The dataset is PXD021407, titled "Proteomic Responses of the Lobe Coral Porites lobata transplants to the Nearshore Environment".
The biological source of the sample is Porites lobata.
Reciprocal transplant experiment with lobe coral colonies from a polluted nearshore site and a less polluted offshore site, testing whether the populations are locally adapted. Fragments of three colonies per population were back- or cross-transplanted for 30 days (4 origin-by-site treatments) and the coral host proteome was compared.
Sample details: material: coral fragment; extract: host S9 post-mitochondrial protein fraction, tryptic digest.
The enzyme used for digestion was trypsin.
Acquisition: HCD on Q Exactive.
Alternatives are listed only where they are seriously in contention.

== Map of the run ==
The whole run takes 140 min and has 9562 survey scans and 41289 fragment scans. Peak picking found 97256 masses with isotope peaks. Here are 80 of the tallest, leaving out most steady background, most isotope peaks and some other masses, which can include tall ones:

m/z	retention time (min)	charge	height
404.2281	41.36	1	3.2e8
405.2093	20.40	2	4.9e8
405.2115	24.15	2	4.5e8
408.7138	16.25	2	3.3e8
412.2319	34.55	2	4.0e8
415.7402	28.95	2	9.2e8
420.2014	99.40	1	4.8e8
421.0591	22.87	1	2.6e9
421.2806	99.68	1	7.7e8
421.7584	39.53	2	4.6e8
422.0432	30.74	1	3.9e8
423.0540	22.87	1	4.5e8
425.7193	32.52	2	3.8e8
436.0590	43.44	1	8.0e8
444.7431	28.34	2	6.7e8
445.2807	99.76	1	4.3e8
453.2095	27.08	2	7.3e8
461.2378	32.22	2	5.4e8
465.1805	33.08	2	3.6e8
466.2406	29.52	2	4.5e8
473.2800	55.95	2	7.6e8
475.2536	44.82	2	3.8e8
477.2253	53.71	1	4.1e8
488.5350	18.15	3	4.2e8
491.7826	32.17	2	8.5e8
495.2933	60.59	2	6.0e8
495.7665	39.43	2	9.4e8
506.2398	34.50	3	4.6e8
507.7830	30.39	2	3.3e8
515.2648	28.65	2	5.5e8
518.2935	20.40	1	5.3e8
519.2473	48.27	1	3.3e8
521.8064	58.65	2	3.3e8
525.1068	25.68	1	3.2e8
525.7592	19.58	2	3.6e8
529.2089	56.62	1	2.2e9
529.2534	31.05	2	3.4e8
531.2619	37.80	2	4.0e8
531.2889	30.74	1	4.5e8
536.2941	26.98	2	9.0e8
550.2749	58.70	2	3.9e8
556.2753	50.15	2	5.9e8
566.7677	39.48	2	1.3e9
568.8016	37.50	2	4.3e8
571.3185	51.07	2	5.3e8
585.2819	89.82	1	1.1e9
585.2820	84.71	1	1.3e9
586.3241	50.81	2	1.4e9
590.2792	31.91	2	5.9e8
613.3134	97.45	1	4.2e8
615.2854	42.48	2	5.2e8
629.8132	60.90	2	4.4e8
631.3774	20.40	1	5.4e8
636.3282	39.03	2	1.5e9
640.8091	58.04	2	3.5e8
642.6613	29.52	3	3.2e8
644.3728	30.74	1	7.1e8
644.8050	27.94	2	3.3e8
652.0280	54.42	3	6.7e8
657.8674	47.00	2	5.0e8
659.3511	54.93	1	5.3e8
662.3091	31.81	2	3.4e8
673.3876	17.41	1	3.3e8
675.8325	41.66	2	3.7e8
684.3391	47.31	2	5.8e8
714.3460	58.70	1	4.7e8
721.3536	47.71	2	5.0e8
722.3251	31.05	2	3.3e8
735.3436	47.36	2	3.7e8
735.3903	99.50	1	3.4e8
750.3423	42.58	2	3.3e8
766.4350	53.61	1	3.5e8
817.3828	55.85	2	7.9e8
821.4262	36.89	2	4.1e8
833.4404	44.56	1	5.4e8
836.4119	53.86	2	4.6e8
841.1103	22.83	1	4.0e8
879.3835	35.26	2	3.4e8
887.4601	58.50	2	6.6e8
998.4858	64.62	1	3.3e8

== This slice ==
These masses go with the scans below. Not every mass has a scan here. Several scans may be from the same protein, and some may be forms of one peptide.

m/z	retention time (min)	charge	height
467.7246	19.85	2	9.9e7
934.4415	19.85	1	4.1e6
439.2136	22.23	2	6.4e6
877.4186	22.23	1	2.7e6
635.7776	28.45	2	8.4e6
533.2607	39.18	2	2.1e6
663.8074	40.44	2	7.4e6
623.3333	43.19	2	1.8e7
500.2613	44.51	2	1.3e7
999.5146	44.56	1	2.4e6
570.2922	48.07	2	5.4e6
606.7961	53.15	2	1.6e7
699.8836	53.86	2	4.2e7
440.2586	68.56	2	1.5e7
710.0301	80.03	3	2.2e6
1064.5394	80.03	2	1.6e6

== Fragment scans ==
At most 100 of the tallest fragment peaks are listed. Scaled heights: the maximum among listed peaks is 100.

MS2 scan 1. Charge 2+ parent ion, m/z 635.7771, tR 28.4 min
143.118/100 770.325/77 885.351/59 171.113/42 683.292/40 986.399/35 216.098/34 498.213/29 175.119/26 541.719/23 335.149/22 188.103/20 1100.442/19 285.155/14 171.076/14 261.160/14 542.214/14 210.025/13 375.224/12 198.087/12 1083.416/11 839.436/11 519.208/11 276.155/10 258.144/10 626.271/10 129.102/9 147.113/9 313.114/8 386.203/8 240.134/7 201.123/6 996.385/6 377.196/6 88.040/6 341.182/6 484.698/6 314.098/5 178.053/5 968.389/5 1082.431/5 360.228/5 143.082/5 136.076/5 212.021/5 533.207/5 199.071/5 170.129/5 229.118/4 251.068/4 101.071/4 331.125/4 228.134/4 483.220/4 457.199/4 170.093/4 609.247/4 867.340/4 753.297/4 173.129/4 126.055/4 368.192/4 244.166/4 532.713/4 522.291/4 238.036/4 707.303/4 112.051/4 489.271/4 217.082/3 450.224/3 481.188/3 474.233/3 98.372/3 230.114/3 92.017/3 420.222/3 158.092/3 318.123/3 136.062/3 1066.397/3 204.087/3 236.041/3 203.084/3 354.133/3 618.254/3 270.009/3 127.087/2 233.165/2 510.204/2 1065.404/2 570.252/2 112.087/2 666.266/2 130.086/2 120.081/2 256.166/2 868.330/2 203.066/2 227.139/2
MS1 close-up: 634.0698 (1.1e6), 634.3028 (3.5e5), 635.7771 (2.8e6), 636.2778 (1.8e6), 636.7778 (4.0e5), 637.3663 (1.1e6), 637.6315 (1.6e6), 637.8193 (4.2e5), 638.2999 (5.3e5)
Suggested sequence: GLNTDSGQYC[Carbamidomethyl]R (0.99)
Peak identities: 88.04 is imm. D, 101.07 is imm. Q, 112.09 is imm. R-NH3, 136.08 is imm. Y, 143.12 is a2, 158.09 is y1-NH3, 171.11 is b2, 175.12 is y1, 188.10 is internal NT-CO, 198.09 is internal NT-H2O, 199.07 is internal TD-H2O, 203.07 is internal DS, 216.10 is internal NT, 217.08 is internal TD, 228.13 is internal LN, 285.16 is b3, 313.11 is internal NTD-H2O, 318.12 is y2-NH3, 331.13 is internal NTD, 335.15 is y2, 368.19 is b4-H2O, 386.20 is b4, 481.19 is y3-NH3, 483.22 is b5-H2O, 484.70 is y8-H2O^2+, 498.21 is y3, 541.72 is y9-H2O^2+, 542.21 is y9-NH3^2+, 570.25 is b6-H2O, 609.25 is y4-NH3, 626.27 is y4, 666.27 is y5-NH3, 683.29 is y5, 753.30 is y6-NH3, 770.33 is y6, 867.34 is y7-H2O, 868.33 is y7-NH3, 885.35 is y7, 968.39 is y8-H2O, 986.40 is y8, 1082.43 is y9-H2O, 1083.42 is y9-NH3, 1100.44 is y9

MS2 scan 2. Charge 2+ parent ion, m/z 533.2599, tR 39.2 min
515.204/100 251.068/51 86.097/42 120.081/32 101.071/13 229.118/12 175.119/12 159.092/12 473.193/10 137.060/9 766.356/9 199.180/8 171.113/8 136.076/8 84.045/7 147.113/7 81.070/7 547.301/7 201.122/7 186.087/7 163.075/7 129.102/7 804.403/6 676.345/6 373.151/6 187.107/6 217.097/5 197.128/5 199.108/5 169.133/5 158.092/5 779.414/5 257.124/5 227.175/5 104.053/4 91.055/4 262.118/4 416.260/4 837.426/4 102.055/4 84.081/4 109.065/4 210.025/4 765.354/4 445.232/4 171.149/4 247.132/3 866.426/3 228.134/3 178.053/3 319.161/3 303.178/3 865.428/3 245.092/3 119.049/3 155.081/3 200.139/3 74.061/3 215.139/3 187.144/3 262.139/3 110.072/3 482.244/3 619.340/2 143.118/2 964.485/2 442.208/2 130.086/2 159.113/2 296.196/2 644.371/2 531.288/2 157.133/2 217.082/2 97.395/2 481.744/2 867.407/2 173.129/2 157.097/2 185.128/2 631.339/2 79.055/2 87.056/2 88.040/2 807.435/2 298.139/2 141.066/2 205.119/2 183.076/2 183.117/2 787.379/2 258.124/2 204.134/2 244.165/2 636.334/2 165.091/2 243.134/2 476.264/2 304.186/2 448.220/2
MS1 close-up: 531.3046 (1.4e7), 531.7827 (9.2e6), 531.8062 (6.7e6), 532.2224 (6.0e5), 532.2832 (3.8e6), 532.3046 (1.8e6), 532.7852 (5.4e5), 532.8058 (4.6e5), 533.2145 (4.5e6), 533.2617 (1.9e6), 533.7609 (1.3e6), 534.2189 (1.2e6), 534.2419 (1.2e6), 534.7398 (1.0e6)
Suggested sequence: FNQEMLQR (0.95)
Peak identities: 84.05 is imm. E-H2O, 86.10 is imm. L/I, 87.06 is imm. N, 101.07 is imm. Q, 102.06 is imm. E, 104.05 is imm. M, 120.08 is imm. F, 158.09 is y1-NH3, 175.12 is y1, 245.09 is b2-NH3, 262.12 is b2, 303.18 is y2, 373.15 is b3-NH3, 416.26 is y3, 547.30 is y4, 676.35 is y5, 787.38 is y6-NH3, 804.40 is y6

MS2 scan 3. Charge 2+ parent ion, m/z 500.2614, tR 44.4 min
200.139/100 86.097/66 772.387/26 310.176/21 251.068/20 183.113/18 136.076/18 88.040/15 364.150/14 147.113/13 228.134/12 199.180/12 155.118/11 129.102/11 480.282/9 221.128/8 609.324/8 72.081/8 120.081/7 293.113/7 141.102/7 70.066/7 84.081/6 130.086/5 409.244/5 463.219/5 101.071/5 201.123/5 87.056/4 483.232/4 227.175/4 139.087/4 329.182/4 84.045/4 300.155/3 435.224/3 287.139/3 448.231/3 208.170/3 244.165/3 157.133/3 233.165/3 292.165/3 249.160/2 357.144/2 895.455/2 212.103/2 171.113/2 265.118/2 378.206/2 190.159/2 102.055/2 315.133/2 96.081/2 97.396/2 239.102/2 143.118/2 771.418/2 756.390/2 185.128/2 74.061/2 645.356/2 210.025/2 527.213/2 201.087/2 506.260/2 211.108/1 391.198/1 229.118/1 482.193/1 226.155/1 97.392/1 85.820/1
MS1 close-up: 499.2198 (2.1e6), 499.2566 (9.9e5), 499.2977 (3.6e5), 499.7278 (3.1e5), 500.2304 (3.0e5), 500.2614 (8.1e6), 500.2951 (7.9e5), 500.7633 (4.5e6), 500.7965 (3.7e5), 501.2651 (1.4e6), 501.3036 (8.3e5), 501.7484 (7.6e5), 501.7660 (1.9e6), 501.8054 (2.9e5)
Suggested sequence: NIYEAVYK (0.99)
Peak identities: 72.08 is imm. V, 84.05 is imm. E-H2O, 84.08 is imm. K-NH3, 86.10 is imm. L/I, 87.06 is a1, 102.06 is imm. E, 129.10 is y1-H2O, 130.09 is y1-NH3, 136.08 is imm. Y, 143.12 is internal AV-CO, 147.11 is y1, 171.11 is internal AV, 200.14 is a2, 201.09 is internal EA, 211.11 is b2-NH3, 228.13 is b2, 265.12 is internal YE-CO, 292.17 is y2-H2O, 293.11 is internal YE, 300.16 is internal EAV, 310.18 is y2, 364.15 is internal YEA, 391.20 is b3, 409.24 is y3, 463.22 is internal YEAV, 480.28 is y4, 609.32 is y5, 772.39 is y6

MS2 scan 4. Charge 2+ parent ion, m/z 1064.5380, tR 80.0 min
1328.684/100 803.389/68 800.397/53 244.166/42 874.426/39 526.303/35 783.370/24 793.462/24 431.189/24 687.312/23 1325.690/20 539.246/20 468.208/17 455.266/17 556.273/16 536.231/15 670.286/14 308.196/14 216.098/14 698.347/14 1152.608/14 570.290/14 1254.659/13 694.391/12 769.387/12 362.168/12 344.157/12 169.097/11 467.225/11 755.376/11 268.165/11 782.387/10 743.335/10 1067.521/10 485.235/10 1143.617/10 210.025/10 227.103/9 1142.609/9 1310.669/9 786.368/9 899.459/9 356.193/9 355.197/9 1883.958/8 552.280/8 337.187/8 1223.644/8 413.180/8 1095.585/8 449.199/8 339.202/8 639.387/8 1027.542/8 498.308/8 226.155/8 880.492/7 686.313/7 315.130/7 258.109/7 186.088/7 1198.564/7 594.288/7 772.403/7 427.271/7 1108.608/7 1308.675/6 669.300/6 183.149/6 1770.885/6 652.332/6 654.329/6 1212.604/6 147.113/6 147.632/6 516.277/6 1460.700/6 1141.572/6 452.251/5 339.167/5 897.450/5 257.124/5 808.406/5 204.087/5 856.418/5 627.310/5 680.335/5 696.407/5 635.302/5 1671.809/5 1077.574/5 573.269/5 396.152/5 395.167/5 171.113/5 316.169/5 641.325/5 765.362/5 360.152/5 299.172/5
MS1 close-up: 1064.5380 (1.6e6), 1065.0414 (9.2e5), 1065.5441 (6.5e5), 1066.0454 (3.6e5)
Suggested sequence: LMAEGANLPPLFAPAVSSQGAS (0.98)
Peak identities: 169.10 is internal AP, 171.11 is internal AV, 186.09 is internal AN, 216.10 is y3-H2O, 257.12 is internal QGA, 258.11 is internal AEG, 268.17 is internal PAV, 299.17 is internal ANL, 308.20 is internal LPP, 316.17 is b3, 339.20 is internal APAV, 344.16 is y4-H2O, 355.20 is internal PAVS, 356.19 is internal GANL, 360.15 is internal SSQG, 362.17 is y4, 431.19 is y5-H2O, 449.20 is y5, 455.27 is internal PPLF, 526.30 is internal PPLFA, 536.23 is y6, 570.29 is internal PAVSSQ, 573.27 is b6, 635.30 is y7, 669.30 is b7-H2O, 670.29 is b7-NH3, 687.31 is b7, 772.40 is a8, 782.39 is b8-H2O, 783.37 is b8-NH3, 786.37 is y9-NH3, 800.40 is b8, 803.39 is y9, 856.42 is y10-H2O, 874.43 is y10, 897.45 is b9, 1254.66 is b12, 1308.68 is b13-NH3, 1310.67 is y14-H2O, 1325.69 is b13, 1328.68 is y14, 1883.96 is y20

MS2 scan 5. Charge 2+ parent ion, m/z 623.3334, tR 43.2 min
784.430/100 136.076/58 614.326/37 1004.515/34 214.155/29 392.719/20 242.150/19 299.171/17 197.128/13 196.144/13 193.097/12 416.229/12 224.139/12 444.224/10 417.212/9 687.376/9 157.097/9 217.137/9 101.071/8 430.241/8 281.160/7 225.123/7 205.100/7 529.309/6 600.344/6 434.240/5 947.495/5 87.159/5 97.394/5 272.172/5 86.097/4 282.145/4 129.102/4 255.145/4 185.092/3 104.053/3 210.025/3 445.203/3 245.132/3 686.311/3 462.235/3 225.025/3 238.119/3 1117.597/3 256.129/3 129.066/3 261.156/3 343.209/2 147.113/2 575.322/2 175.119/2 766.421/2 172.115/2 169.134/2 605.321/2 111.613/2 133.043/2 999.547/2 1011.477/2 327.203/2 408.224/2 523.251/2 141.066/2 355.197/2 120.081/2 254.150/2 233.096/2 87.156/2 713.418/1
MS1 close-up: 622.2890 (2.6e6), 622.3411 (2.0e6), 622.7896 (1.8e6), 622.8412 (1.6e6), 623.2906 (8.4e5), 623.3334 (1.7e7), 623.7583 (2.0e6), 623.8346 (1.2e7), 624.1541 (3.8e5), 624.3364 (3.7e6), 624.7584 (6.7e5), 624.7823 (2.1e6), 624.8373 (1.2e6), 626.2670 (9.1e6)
Suggested sequence: QLGYPSAVSAPR (0.99)
Peak identities: 86.10 is imm. L/I, 101.07 is a1, 136.08 is imm. Y, 157.10 is internal PS-CO, 175.12 is y1, 185.09 is internal PS, 214.16 is a2, 224.14 is b2-H2O, 225.12 is b2-NH3, 238.12 is internal PSA-H2O, 242.15 is b2, 255.15 is y2-NH3, 256.13 is internal PSA, 272.17 is y2, 281.16 is b3-H2O, 282.15 is b3-NH3, 299.17 is b3, 343.21 is y3, 355.20 is internal PSAV, 392.72 is y8^2+, 430.24 is y4, 434.24 is a4, 444.22 is b4-H2O, 445.20 is b4-NH3, 462.24 is b4, 529.31 is y5, 600.34 is y6, 614.33 is parent-H2O^2+, 687.38 is y7, 766.42 is y8-H2O, 784.43 is y8, 947.50 is y9, 1004.52 is y10, 1117.60 is y11

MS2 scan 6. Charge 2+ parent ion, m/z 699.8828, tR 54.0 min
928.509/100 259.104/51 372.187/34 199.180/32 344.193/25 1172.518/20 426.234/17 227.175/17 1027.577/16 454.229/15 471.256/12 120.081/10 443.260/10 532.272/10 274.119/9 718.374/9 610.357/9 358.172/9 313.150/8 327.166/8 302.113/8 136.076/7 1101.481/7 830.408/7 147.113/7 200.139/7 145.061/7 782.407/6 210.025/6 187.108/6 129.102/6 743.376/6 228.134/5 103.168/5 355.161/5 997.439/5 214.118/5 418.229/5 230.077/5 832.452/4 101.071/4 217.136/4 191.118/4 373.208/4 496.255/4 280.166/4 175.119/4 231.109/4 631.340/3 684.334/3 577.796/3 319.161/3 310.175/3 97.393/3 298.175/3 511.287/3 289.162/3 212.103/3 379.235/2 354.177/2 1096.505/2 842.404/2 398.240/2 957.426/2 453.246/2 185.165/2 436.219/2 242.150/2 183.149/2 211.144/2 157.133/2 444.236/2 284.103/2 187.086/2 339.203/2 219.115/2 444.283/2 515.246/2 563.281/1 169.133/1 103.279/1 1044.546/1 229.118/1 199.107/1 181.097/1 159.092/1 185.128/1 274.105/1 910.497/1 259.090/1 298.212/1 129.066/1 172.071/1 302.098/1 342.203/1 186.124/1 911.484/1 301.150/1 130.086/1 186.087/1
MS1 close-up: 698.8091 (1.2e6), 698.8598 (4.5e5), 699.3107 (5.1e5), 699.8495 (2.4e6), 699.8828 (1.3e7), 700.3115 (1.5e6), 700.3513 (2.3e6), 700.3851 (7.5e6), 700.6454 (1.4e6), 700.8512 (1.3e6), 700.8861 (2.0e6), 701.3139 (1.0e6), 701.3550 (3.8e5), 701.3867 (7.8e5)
Suggested sequence: SGNIVPISVNVGDK (0.99)
Peak identities: 129.10 is y1-H2O, 130.09 is y1-NH3, 145.06 is b2, 147.11 is y1, 172.07 is internal GN, 183.15 is internal PI-CO, 186.12 is internal VN-CO, 187.11 is internal SV, 200.14 is internal NI-CO, 211.14 is internal PI, 214.12 is internal VN, 228.13 is internal NI, 231.11 is a3, 259.10 is b3, 280.17 is internal PIS-H2O, 298.18 is internal PIS, 301.15 is y3-H2O, 319.16 is y3, 344.19 is a4, 354.18 is b4-H2O, 355.16 is b4-NH3, 372.19 is b4, 418.23 is y4, 443.26 is a5, 453.25 is b5-H2O, 454.23 is b5-NH3, 471.26 is b5, 511.29 is internal PISVN, 515.25 is y5-NH3, 532.27 is y5, 610.36 is internal PISVNV, 631.34 is y6, 718.37 is y7, 910.50 is y9-H2O, 911.48 is y9-NH3, 928.51 is y9, 1027.58 is y10

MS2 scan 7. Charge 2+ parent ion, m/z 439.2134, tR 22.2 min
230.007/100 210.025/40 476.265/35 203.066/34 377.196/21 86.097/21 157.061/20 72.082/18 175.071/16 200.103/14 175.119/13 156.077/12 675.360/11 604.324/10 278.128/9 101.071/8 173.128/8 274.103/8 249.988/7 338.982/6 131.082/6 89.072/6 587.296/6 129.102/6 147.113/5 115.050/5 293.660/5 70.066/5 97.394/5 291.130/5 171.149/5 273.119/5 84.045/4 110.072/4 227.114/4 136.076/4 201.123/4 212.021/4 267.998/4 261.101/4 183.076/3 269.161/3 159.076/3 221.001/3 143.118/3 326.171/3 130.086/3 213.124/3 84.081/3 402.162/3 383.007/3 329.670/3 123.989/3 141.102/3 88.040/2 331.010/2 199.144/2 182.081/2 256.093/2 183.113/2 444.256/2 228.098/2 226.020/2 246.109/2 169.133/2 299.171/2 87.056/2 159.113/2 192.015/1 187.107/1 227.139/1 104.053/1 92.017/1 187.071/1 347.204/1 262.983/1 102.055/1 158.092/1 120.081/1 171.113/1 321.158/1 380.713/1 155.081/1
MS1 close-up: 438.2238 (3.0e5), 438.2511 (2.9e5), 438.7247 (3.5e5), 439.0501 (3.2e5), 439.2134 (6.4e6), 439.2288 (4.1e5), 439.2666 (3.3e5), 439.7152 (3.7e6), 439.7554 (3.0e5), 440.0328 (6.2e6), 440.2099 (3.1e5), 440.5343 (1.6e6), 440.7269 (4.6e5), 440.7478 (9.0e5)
Suggested sequence: SDAQVVCR (0.99)
Peak identities: 72.08 is imm. V, 84.05 is imm. Q-NH3, 88.04 is imm. D, 101.07 is imm. Q, 158.09 is y1-NH3, 175.07 is a2, 175.12 is y1, 203.07 is b2, 246.11 is a3, 256.09 is b3-H2O, 261.10 is y2-NH3, 274.10 is b3, 278.13 is y2, 299.17 is internal AQV, 329.67 is y6-NH3^2+, 377.20 is y3, 402.16 is b4, 476.27 is y4, 587.30 is y5-NH3, 604.32 is y5, 675.36 is y6

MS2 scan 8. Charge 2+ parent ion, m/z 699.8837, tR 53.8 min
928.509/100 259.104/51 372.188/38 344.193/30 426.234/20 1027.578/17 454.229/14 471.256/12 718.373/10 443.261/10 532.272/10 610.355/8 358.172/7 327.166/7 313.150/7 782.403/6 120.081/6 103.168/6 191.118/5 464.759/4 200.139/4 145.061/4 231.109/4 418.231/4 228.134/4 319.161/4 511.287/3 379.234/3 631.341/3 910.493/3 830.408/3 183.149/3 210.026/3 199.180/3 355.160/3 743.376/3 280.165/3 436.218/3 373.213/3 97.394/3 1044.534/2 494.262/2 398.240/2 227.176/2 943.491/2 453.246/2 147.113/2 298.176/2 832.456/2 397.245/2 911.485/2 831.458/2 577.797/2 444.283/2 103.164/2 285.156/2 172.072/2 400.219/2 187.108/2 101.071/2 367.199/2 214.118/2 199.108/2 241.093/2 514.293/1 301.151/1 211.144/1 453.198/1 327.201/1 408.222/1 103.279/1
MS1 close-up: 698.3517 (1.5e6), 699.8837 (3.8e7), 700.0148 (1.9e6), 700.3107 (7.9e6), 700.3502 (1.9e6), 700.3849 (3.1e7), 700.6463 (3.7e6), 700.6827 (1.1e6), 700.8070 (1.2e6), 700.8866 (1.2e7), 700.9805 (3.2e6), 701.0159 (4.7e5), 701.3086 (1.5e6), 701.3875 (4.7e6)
The same precursor as scan 6 and at about the same time. Shared peaks include scan 6's y1, y3, y4, y5, y6, y7, y9 and y10.
Suggested sequence: SGNIVPISVNVGDK (0.99)
Peak identities: 145.06 is b2, 147.11 is y1, 172.07 is internal GN, 183.15 is internal PI-CO, 187.11 is internal SV, 200.14 is internal NI-CO, 211.14 is internal PI, 214.12 is internal VN, 228.13 is internal NI, 231.11 is a3, 241.09 is b3-H2O, 259.10 is b3, 280.17 is internal PIS-H2O, 285.16 is internal GNI, 298.18 is internal PIS, 301.15 is y3-H2O, 319.16 is y3, 327.20 is internal NIV, 344.19 is a4, 355.16 is b4-NH3, 372.19 is b4, 397.25 is internal VPIS, 400.22 is y4-H2O, 418.23 is y4, 443.26 is a5, 453.25 is b5-H2O, 454.23 is b5-NH3, 464.76 is y9^2+, 471.26 is b5, 511.29 is internal PISVN, 514.29 is y10^2+, 532.27 is y5, 610.36 is internal PISVNV, 631.34 is y6, 718.37 is y7, 831.46 is y8, 832.46 is y8 isotope, 910.49 is y9-H2O, 911.49 is y9-NH3, 928.51 is y9, 1027.58 is y10

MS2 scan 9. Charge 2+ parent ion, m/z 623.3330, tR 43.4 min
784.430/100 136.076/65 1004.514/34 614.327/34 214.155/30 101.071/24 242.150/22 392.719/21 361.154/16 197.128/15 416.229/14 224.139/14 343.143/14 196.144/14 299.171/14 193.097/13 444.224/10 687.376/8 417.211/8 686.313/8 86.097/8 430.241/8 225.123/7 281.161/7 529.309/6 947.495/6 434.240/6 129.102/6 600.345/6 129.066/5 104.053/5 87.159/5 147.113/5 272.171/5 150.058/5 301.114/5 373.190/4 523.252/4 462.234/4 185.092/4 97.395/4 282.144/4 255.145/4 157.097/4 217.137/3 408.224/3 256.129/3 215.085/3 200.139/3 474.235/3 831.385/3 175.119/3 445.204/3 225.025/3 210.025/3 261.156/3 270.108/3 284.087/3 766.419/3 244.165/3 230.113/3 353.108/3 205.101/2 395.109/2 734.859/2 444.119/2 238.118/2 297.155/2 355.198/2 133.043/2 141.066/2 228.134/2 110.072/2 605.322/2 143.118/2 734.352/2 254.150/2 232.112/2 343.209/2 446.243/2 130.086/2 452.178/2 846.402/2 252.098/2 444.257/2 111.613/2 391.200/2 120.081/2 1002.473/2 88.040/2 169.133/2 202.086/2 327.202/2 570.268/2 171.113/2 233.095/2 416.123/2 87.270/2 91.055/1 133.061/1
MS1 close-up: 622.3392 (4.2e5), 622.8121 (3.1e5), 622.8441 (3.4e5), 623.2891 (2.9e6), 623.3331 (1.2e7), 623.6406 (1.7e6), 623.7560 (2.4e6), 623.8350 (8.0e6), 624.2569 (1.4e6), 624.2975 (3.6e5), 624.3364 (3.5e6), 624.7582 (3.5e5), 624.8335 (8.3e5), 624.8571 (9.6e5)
Same precursor as scan 5 and at about the same time. Shared peaks include scan 5's y4, y5, y6, y7, y8, y8^2+, y9 and y10.
Suggested sequence: QLGYPSAVSAPR (0.99)
Peak identities: 86.10 is imm. L/I, 101.07 is a1, 136.08 is imm. Y, 143.12 is internal LG-CO, 157.10 is internal PS-CO, 171.11 is internal LG, 175.12 is y1, 185.09 is internal PS, 214.16 is a2, 224.14 is b2-H2O, 225.12 is b2-NH3, 238.12 is internal PSA-H2O, 242.15 is b2, 255.15 is y2-NH3, 256.13 is internal PSA, 272.17 is y2, 281.16 is b3-H2O, 282.14 is b3-NH3, 299.17 is b3, 343.21 is y3, 355.20 is internal PSAV, 392.72 is y8^2+, 430.24 is y4, 434.24 is a4, 444.22 is b4-H2O, 445.20 is b4-NH3, 462.23 is b4, 529.31 is y5, 600.35 is y6, 614.33 is parent-H2O^2+, 687.38 is y7, 766.42 is y8-H2O, 784.43 is y8, 947.50 is y9, 1004.51 is y10

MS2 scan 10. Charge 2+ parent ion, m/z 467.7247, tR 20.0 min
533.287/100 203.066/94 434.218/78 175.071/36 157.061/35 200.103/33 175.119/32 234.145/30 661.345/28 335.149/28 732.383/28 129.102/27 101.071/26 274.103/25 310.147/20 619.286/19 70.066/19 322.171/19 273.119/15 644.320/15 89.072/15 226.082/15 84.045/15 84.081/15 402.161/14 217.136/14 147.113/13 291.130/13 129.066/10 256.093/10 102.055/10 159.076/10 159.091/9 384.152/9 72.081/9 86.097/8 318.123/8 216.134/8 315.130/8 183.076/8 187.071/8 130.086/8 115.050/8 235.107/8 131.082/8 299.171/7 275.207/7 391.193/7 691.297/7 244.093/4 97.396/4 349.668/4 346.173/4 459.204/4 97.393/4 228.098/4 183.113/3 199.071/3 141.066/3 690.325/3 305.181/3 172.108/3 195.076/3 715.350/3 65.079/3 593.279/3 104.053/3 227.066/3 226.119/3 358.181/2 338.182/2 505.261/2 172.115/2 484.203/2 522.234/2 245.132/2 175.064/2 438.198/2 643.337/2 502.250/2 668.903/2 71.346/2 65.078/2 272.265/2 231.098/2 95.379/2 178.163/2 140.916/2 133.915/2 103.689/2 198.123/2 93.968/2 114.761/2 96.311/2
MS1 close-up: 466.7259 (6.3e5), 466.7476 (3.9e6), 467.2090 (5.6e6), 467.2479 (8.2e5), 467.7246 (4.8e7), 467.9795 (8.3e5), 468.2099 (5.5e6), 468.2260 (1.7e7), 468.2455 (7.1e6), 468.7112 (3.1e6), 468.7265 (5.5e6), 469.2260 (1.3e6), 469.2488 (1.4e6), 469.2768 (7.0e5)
Compared with scan 7, this peptide measures about 57.02 Da heavier. Shared peaks include scan 7's b2, b3, b4 and y1. Moved by the same mass: scan 7's y2 to 335.15, y3 to 434.22, y4 to 533.29, y5 to 661.35, y6 to 732.38.
Suggested sequence: SDAQVVC[Carbamidomethyl]R (0.99)
Peak identities: 72.08 is imm. V, 84.05 is imm. Q-NH3, 101.07 is imm. Q, 159.08 is internal DA-CO, 172.11 is internal AQ-CO, 175.07 is a2, 175.12 is y1, 187.07 is internal DA, 200.10 is internal AQ, 203.07 is b2, 256.09 is b3-H2O, 274.10 is b3, 299.17 is internal AQV, 315.13 is internal DAQ, 318.12 is y2-NH3, 335.15 is y2, 358.18 is y6-NH3^2+, 384.15 is b4-H2O, 402.16 is b4, 434.22 is y3, 484.20 is b5-NH3, 533.29 is y4, 644.32 is y5-NH3, 661.35 is y5, 715.35 is y6-NH3, 732.38 is y6

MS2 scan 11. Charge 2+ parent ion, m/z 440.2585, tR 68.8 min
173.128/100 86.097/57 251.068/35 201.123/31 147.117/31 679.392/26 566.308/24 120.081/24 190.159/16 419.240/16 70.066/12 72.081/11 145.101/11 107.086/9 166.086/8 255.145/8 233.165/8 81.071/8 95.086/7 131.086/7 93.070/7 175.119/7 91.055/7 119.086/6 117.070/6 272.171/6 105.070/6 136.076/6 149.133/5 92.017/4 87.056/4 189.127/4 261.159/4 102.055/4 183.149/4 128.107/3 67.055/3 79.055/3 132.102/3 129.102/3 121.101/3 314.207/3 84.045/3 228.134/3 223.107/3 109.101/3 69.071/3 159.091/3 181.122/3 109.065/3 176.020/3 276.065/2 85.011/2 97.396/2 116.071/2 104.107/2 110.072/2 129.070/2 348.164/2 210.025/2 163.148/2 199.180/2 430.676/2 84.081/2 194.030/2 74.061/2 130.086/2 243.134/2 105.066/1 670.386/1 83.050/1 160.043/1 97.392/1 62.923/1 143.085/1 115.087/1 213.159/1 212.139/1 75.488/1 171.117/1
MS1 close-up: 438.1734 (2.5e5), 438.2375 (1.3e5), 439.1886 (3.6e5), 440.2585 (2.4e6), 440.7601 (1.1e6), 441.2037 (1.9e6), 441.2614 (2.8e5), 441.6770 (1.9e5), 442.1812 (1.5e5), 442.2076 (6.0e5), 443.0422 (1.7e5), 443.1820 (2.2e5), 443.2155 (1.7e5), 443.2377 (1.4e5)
Suggested sequence: SILFFPR (0.98)
Peak identities: 70.07 is imm. P, 86.10 is imm. L/I, 120.08 is imm. F, 173.13 is a2, 175.12 is y1, 201.12 is b2, 233.17 is internal LF-CO, 255.15 is y2-NH3, 261.16 is internal LF, 272.17 is y2, 314.21 is b3, 419.24 is y3, 566.31 is y4, 679.39 is y5

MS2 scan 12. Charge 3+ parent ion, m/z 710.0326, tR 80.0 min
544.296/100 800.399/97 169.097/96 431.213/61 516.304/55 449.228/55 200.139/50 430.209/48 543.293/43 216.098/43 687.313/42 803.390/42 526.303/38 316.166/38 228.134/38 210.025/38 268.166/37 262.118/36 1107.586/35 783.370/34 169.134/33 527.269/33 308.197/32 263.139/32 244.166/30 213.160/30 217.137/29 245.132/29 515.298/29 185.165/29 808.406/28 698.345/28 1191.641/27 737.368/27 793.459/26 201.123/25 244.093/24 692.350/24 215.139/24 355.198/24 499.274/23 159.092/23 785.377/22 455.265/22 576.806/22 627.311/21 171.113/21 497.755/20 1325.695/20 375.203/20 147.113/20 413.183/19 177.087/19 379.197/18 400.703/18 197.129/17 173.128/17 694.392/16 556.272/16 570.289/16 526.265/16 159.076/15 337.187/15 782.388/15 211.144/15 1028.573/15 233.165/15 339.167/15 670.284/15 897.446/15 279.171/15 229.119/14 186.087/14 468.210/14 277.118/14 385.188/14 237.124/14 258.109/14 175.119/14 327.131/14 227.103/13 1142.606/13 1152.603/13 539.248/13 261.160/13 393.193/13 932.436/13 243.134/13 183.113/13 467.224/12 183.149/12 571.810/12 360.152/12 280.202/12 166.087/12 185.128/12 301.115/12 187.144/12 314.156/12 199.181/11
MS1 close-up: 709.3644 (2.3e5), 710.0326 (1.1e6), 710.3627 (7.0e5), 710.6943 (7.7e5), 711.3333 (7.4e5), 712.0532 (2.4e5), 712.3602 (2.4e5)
Same neutral mass as scan 4, at another charge and at about the same time. The peaks in common include that scan's b3, b7, b8, b9, b13 and y9.
Suggested sequence: LMAEGANLPPLFAPAVSSQGAS (0.90)
Peak identities: 159.08 is y2-H2O, 177.09 is y2, 216.10 is y3-H2O, 217.14 is a2, 245.13 is b2, 258.11 is internal AEG, 268.17 is internal PAV, 308.20 is internal LPP, 316.17 is b3, 355.20 is internal PAVS, 360.15 is internal SSQG, 455.27 is internal PPLF, 526.30 is internal PPLFA, 570.29 is internal PAVSSQ, 670.28 is b7-NH3, 687.31 is b7, 782.39 is b8-H2O, 783.37 is b8-NH3, 785.38 is y9-H2O, 800.40 is b8, 803.39 is y9, 897.45 is b9, 1107.59 is b11, 1325.70 is b13

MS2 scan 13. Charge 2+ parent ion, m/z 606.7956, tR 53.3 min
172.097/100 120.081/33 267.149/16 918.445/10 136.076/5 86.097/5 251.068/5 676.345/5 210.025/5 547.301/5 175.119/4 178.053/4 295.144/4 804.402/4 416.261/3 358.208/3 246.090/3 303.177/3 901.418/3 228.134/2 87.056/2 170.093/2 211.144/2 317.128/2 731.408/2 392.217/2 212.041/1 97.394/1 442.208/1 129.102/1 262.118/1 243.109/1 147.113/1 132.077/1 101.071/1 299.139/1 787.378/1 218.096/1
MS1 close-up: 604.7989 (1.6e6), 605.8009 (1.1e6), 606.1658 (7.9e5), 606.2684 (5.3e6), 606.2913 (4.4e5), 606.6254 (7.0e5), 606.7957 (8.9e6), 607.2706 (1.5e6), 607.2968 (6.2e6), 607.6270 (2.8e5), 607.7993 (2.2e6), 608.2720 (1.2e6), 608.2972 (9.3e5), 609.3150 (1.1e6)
Relative to scan 2, the neutral mass is about 147.07 Da heavier. Shared peaks include that scan's y1, y2, y3, y4, y5 and y6.
Suggested sequence: FFNQEMLQR (0.99)
Peak identities: 86.10 is imm. L/I, 87.06 is imm. N, 101.07 is imm. Q, 120.08 is imm. F, 175.12 is y1, 267.15 is a2, 295.14 is b2, 303.18 is y2, 416.26 is y3, 547.30 is y4, 676.35 is y5, 787.38 is y6-NH3, 804.40 is y6, 901.42 is y7-NH3, 918.45 is y7

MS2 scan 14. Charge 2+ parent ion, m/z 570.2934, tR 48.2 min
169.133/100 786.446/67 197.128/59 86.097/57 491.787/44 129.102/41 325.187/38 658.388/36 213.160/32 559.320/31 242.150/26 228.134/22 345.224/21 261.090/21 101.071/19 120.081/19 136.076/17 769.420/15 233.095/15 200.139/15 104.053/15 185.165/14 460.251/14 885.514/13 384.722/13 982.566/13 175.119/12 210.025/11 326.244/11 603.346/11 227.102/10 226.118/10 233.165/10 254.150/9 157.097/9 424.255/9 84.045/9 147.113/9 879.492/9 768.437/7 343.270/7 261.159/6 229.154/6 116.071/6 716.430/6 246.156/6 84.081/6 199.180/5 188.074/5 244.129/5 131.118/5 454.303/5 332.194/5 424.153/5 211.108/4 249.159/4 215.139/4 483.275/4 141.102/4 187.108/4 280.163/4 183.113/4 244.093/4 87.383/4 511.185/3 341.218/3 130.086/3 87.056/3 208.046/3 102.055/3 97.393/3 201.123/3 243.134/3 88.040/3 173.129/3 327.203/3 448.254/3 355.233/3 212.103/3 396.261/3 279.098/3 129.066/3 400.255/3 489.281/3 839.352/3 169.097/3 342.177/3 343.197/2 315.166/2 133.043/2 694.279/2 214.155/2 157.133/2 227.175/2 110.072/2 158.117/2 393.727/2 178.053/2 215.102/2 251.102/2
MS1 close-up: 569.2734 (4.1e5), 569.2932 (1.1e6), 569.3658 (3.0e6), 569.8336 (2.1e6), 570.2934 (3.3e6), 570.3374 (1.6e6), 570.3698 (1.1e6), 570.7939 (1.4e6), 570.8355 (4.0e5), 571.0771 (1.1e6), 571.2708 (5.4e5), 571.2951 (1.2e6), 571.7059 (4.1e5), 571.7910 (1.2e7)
Suggested sequence: MEYLGTINAK (0.99)
Peak identities: 84.05 is imm. E-H2O, 84.08 is imm. K-NH3, 86.10 is imm. L/I, 87.06 is imm. N, 102.06 is imm. E, 104.05 is imm. M, 129.10 is y1-H2O, 130.09 is y1-NH3, 136.08 is imm. Y, 147.11 is y1, 200.14 is y2-H2O, 201.12 is y2-NH3, 233.10 is a2, 261.09 is b2, 315.17 is y3-NH3, 332.19 is y3, 424.15 is b3, 603.35 is y6, 716.43 is y7, 879.49 is y8
Probable second peptide in the scan: GVPVQVVDVAR [z=2] - 157.10 is b2, 175.12 is y1, 246.16 is y2, 254.15 is b3, 345.22 is y3, 460.25 is y4, 559.32 is y5, 658.39 is y6, 786.45 is y7, 885.51 is y8, 982.57 is y9

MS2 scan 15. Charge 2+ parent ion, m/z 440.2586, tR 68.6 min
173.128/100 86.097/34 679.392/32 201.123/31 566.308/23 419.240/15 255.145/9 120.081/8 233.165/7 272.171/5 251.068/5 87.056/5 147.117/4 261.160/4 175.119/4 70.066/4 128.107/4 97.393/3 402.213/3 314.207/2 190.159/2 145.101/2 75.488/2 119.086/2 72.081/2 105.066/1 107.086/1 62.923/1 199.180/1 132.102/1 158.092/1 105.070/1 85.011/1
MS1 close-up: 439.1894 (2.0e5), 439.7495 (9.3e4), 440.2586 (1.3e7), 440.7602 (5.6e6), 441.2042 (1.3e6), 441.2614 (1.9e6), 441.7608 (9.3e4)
The same precursor as scan 11 and at about the same time. The peaks in common include that scan's b2, b3, y1, y2, y3, y4 and y5.
Suggested sequence: SILFFPR (0.98)
Peak identities: 70.07 is imm. P, 86.10 is imm. L/I, 120.08 is imm. F, 158.09 is y1-NH3, 173.13 is a2, 175.12 is y1, 201.12 is b2, 233.17 is internal LF-CO, 255.15 is y2-NH3, 261.16 is internal LF, 272.17 is y2, 314.21 is b3, 402.21 is y3-NH3, 419.24 is y3, 566.31 is y4, 679.39 is y5

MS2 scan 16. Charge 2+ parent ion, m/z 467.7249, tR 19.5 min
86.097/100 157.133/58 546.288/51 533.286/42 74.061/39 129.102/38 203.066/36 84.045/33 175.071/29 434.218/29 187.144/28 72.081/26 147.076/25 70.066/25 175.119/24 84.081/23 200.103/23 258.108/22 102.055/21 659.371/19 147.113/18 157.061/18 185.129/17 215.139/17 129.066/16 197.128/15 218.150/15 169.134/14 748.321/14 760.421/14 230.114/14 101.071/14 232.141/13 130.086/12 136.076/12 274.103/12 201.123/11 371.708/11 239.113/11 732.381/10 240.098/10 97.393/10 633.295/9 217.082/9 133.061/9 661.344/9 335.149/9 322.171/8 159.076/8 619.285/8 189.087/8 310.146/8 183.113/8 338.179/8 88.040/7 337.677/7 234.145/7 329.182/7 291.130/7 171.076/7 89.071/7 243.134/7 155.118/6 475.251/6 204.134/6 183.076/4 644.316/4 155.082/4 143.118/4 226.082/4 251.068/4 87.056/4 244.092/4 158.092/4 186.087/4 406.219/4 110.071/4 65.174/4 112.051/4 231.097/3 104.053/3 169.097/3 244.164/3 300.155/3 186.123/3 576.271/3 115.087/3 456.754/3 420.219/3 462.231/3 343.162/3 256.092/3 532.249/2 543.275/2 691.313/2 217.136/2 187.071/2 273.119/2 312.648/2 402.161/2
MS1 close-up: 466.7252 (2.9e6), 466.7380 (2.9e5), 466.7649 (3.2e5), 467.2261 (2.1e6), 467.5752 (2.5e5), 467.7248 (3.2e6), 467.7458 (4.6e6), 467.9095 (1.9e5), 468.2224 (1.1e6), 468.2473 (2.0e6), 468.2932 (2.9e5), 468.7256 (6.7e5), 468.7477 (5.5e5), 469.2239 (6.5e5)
The same precursor as scan 10 and at about the same time. Shared peaks include scan 10's b3, b4, y1, y2, y3, y4, y5 and y6.
Suggested sequence: SDAQVVC[Carbamidomethyl]R (0.99)
Peak identities: 72.08 is imm. V, 84.05 is imm. Q-NH3, 88.04 is imm. D, 101.07 is imm. Q, 158.09 is y1-NH3, 175.07 is a2, 175.12 is y1, 203.07 is b2, 256.09 is b3-H2O, 274.10 is b3, 335.15 is y2, 402.16 is b4, 434.22 is y3, 533.29 is y4, 644.32 is y5-NH3, 661.34 is y5, 732.38 is y6

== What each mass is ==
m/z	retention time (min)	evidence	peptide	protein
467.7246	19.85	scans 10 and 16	SDAQVVC[Carbamidomethyl]R	SRCR domain-containing protein (A0ABN8MU54)
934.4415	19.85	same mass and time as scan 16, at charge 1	SDAQVVC[Carbamidomethyl]R	SRCR domain-containing protein (A0ABN8MU54)
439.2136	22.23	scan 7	SDAQVVCR	SRCR domain-containing protein (A0ABN8MU54)
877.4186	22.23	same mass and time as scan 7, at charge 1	SDAQVVCR	SRCR domain-containing protein (A0ABN8MU54)
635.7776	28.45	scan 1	GLNTDSGQYC[Carbamidomethyl]R	Xaa-Pro dipeptidase (A0ABN8NSY1)
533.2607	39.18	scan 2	FNQEMLQR	Xaa-Pro dipeptidase (A0ABN8NSY1)
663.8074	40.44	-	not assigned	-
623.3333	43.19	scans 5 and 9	QLGYPSAVSAPR	SRCR domain-containing protein (A0ABN8MU54)
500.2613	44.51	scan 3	NIYEAVYK	Xaa-Pro dipeptidase (A0ABN8NSY1)
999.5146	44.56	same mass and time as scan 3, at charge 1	NIYEAVYK	Xaa-Pro dipeptidase (A0ABN8NSY1)
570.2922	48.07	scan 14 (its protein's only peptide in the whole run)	MEYLGTINAK	Uncharacterized protein (A0ABN8NJZ0) (rests on one peptide)
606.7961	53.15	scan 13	FFNQEMLQR	Xaa-Pro dipeptidase (A0ABN8NSY1)
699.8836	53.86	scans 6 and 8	SGNIVPISVNVGDK	10 kDa heat shock protein, mitochondrial (A0ABN8PBH9)
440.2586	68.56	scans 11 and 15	SILFFPR	Xaa-Pro dipeptidase (A0ABN8NSY1)
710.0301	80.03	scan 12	LMAEGANLPPLFAPAVSSQGAS	Xaa-Pro dipeptidase (A0ABN8NSY1)
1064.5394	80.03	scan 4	LMAEGANLPPLFAPAVSSQGAS	Xaa-Pro dipeptidase (A0ABN8NSY1)

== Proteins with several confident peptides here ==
- Scans 1, 2, 3, 4, 11, 12, 13 and 15: 6 peptides of Xaa-Pro dipeptidase (PLOB_00024203, A0ABN8NSY1). These scans cover residues 94-100, 150-160, 305-312, 435-443 and 479-500 of its 500 residues.
- Scans 5, 7, 9, 10 and 16: 2 peptides of SRCR domain-containing protein (PLOB_00030775, A0ABN8MU54). These scans cover residues 138-157 of its 653 residues.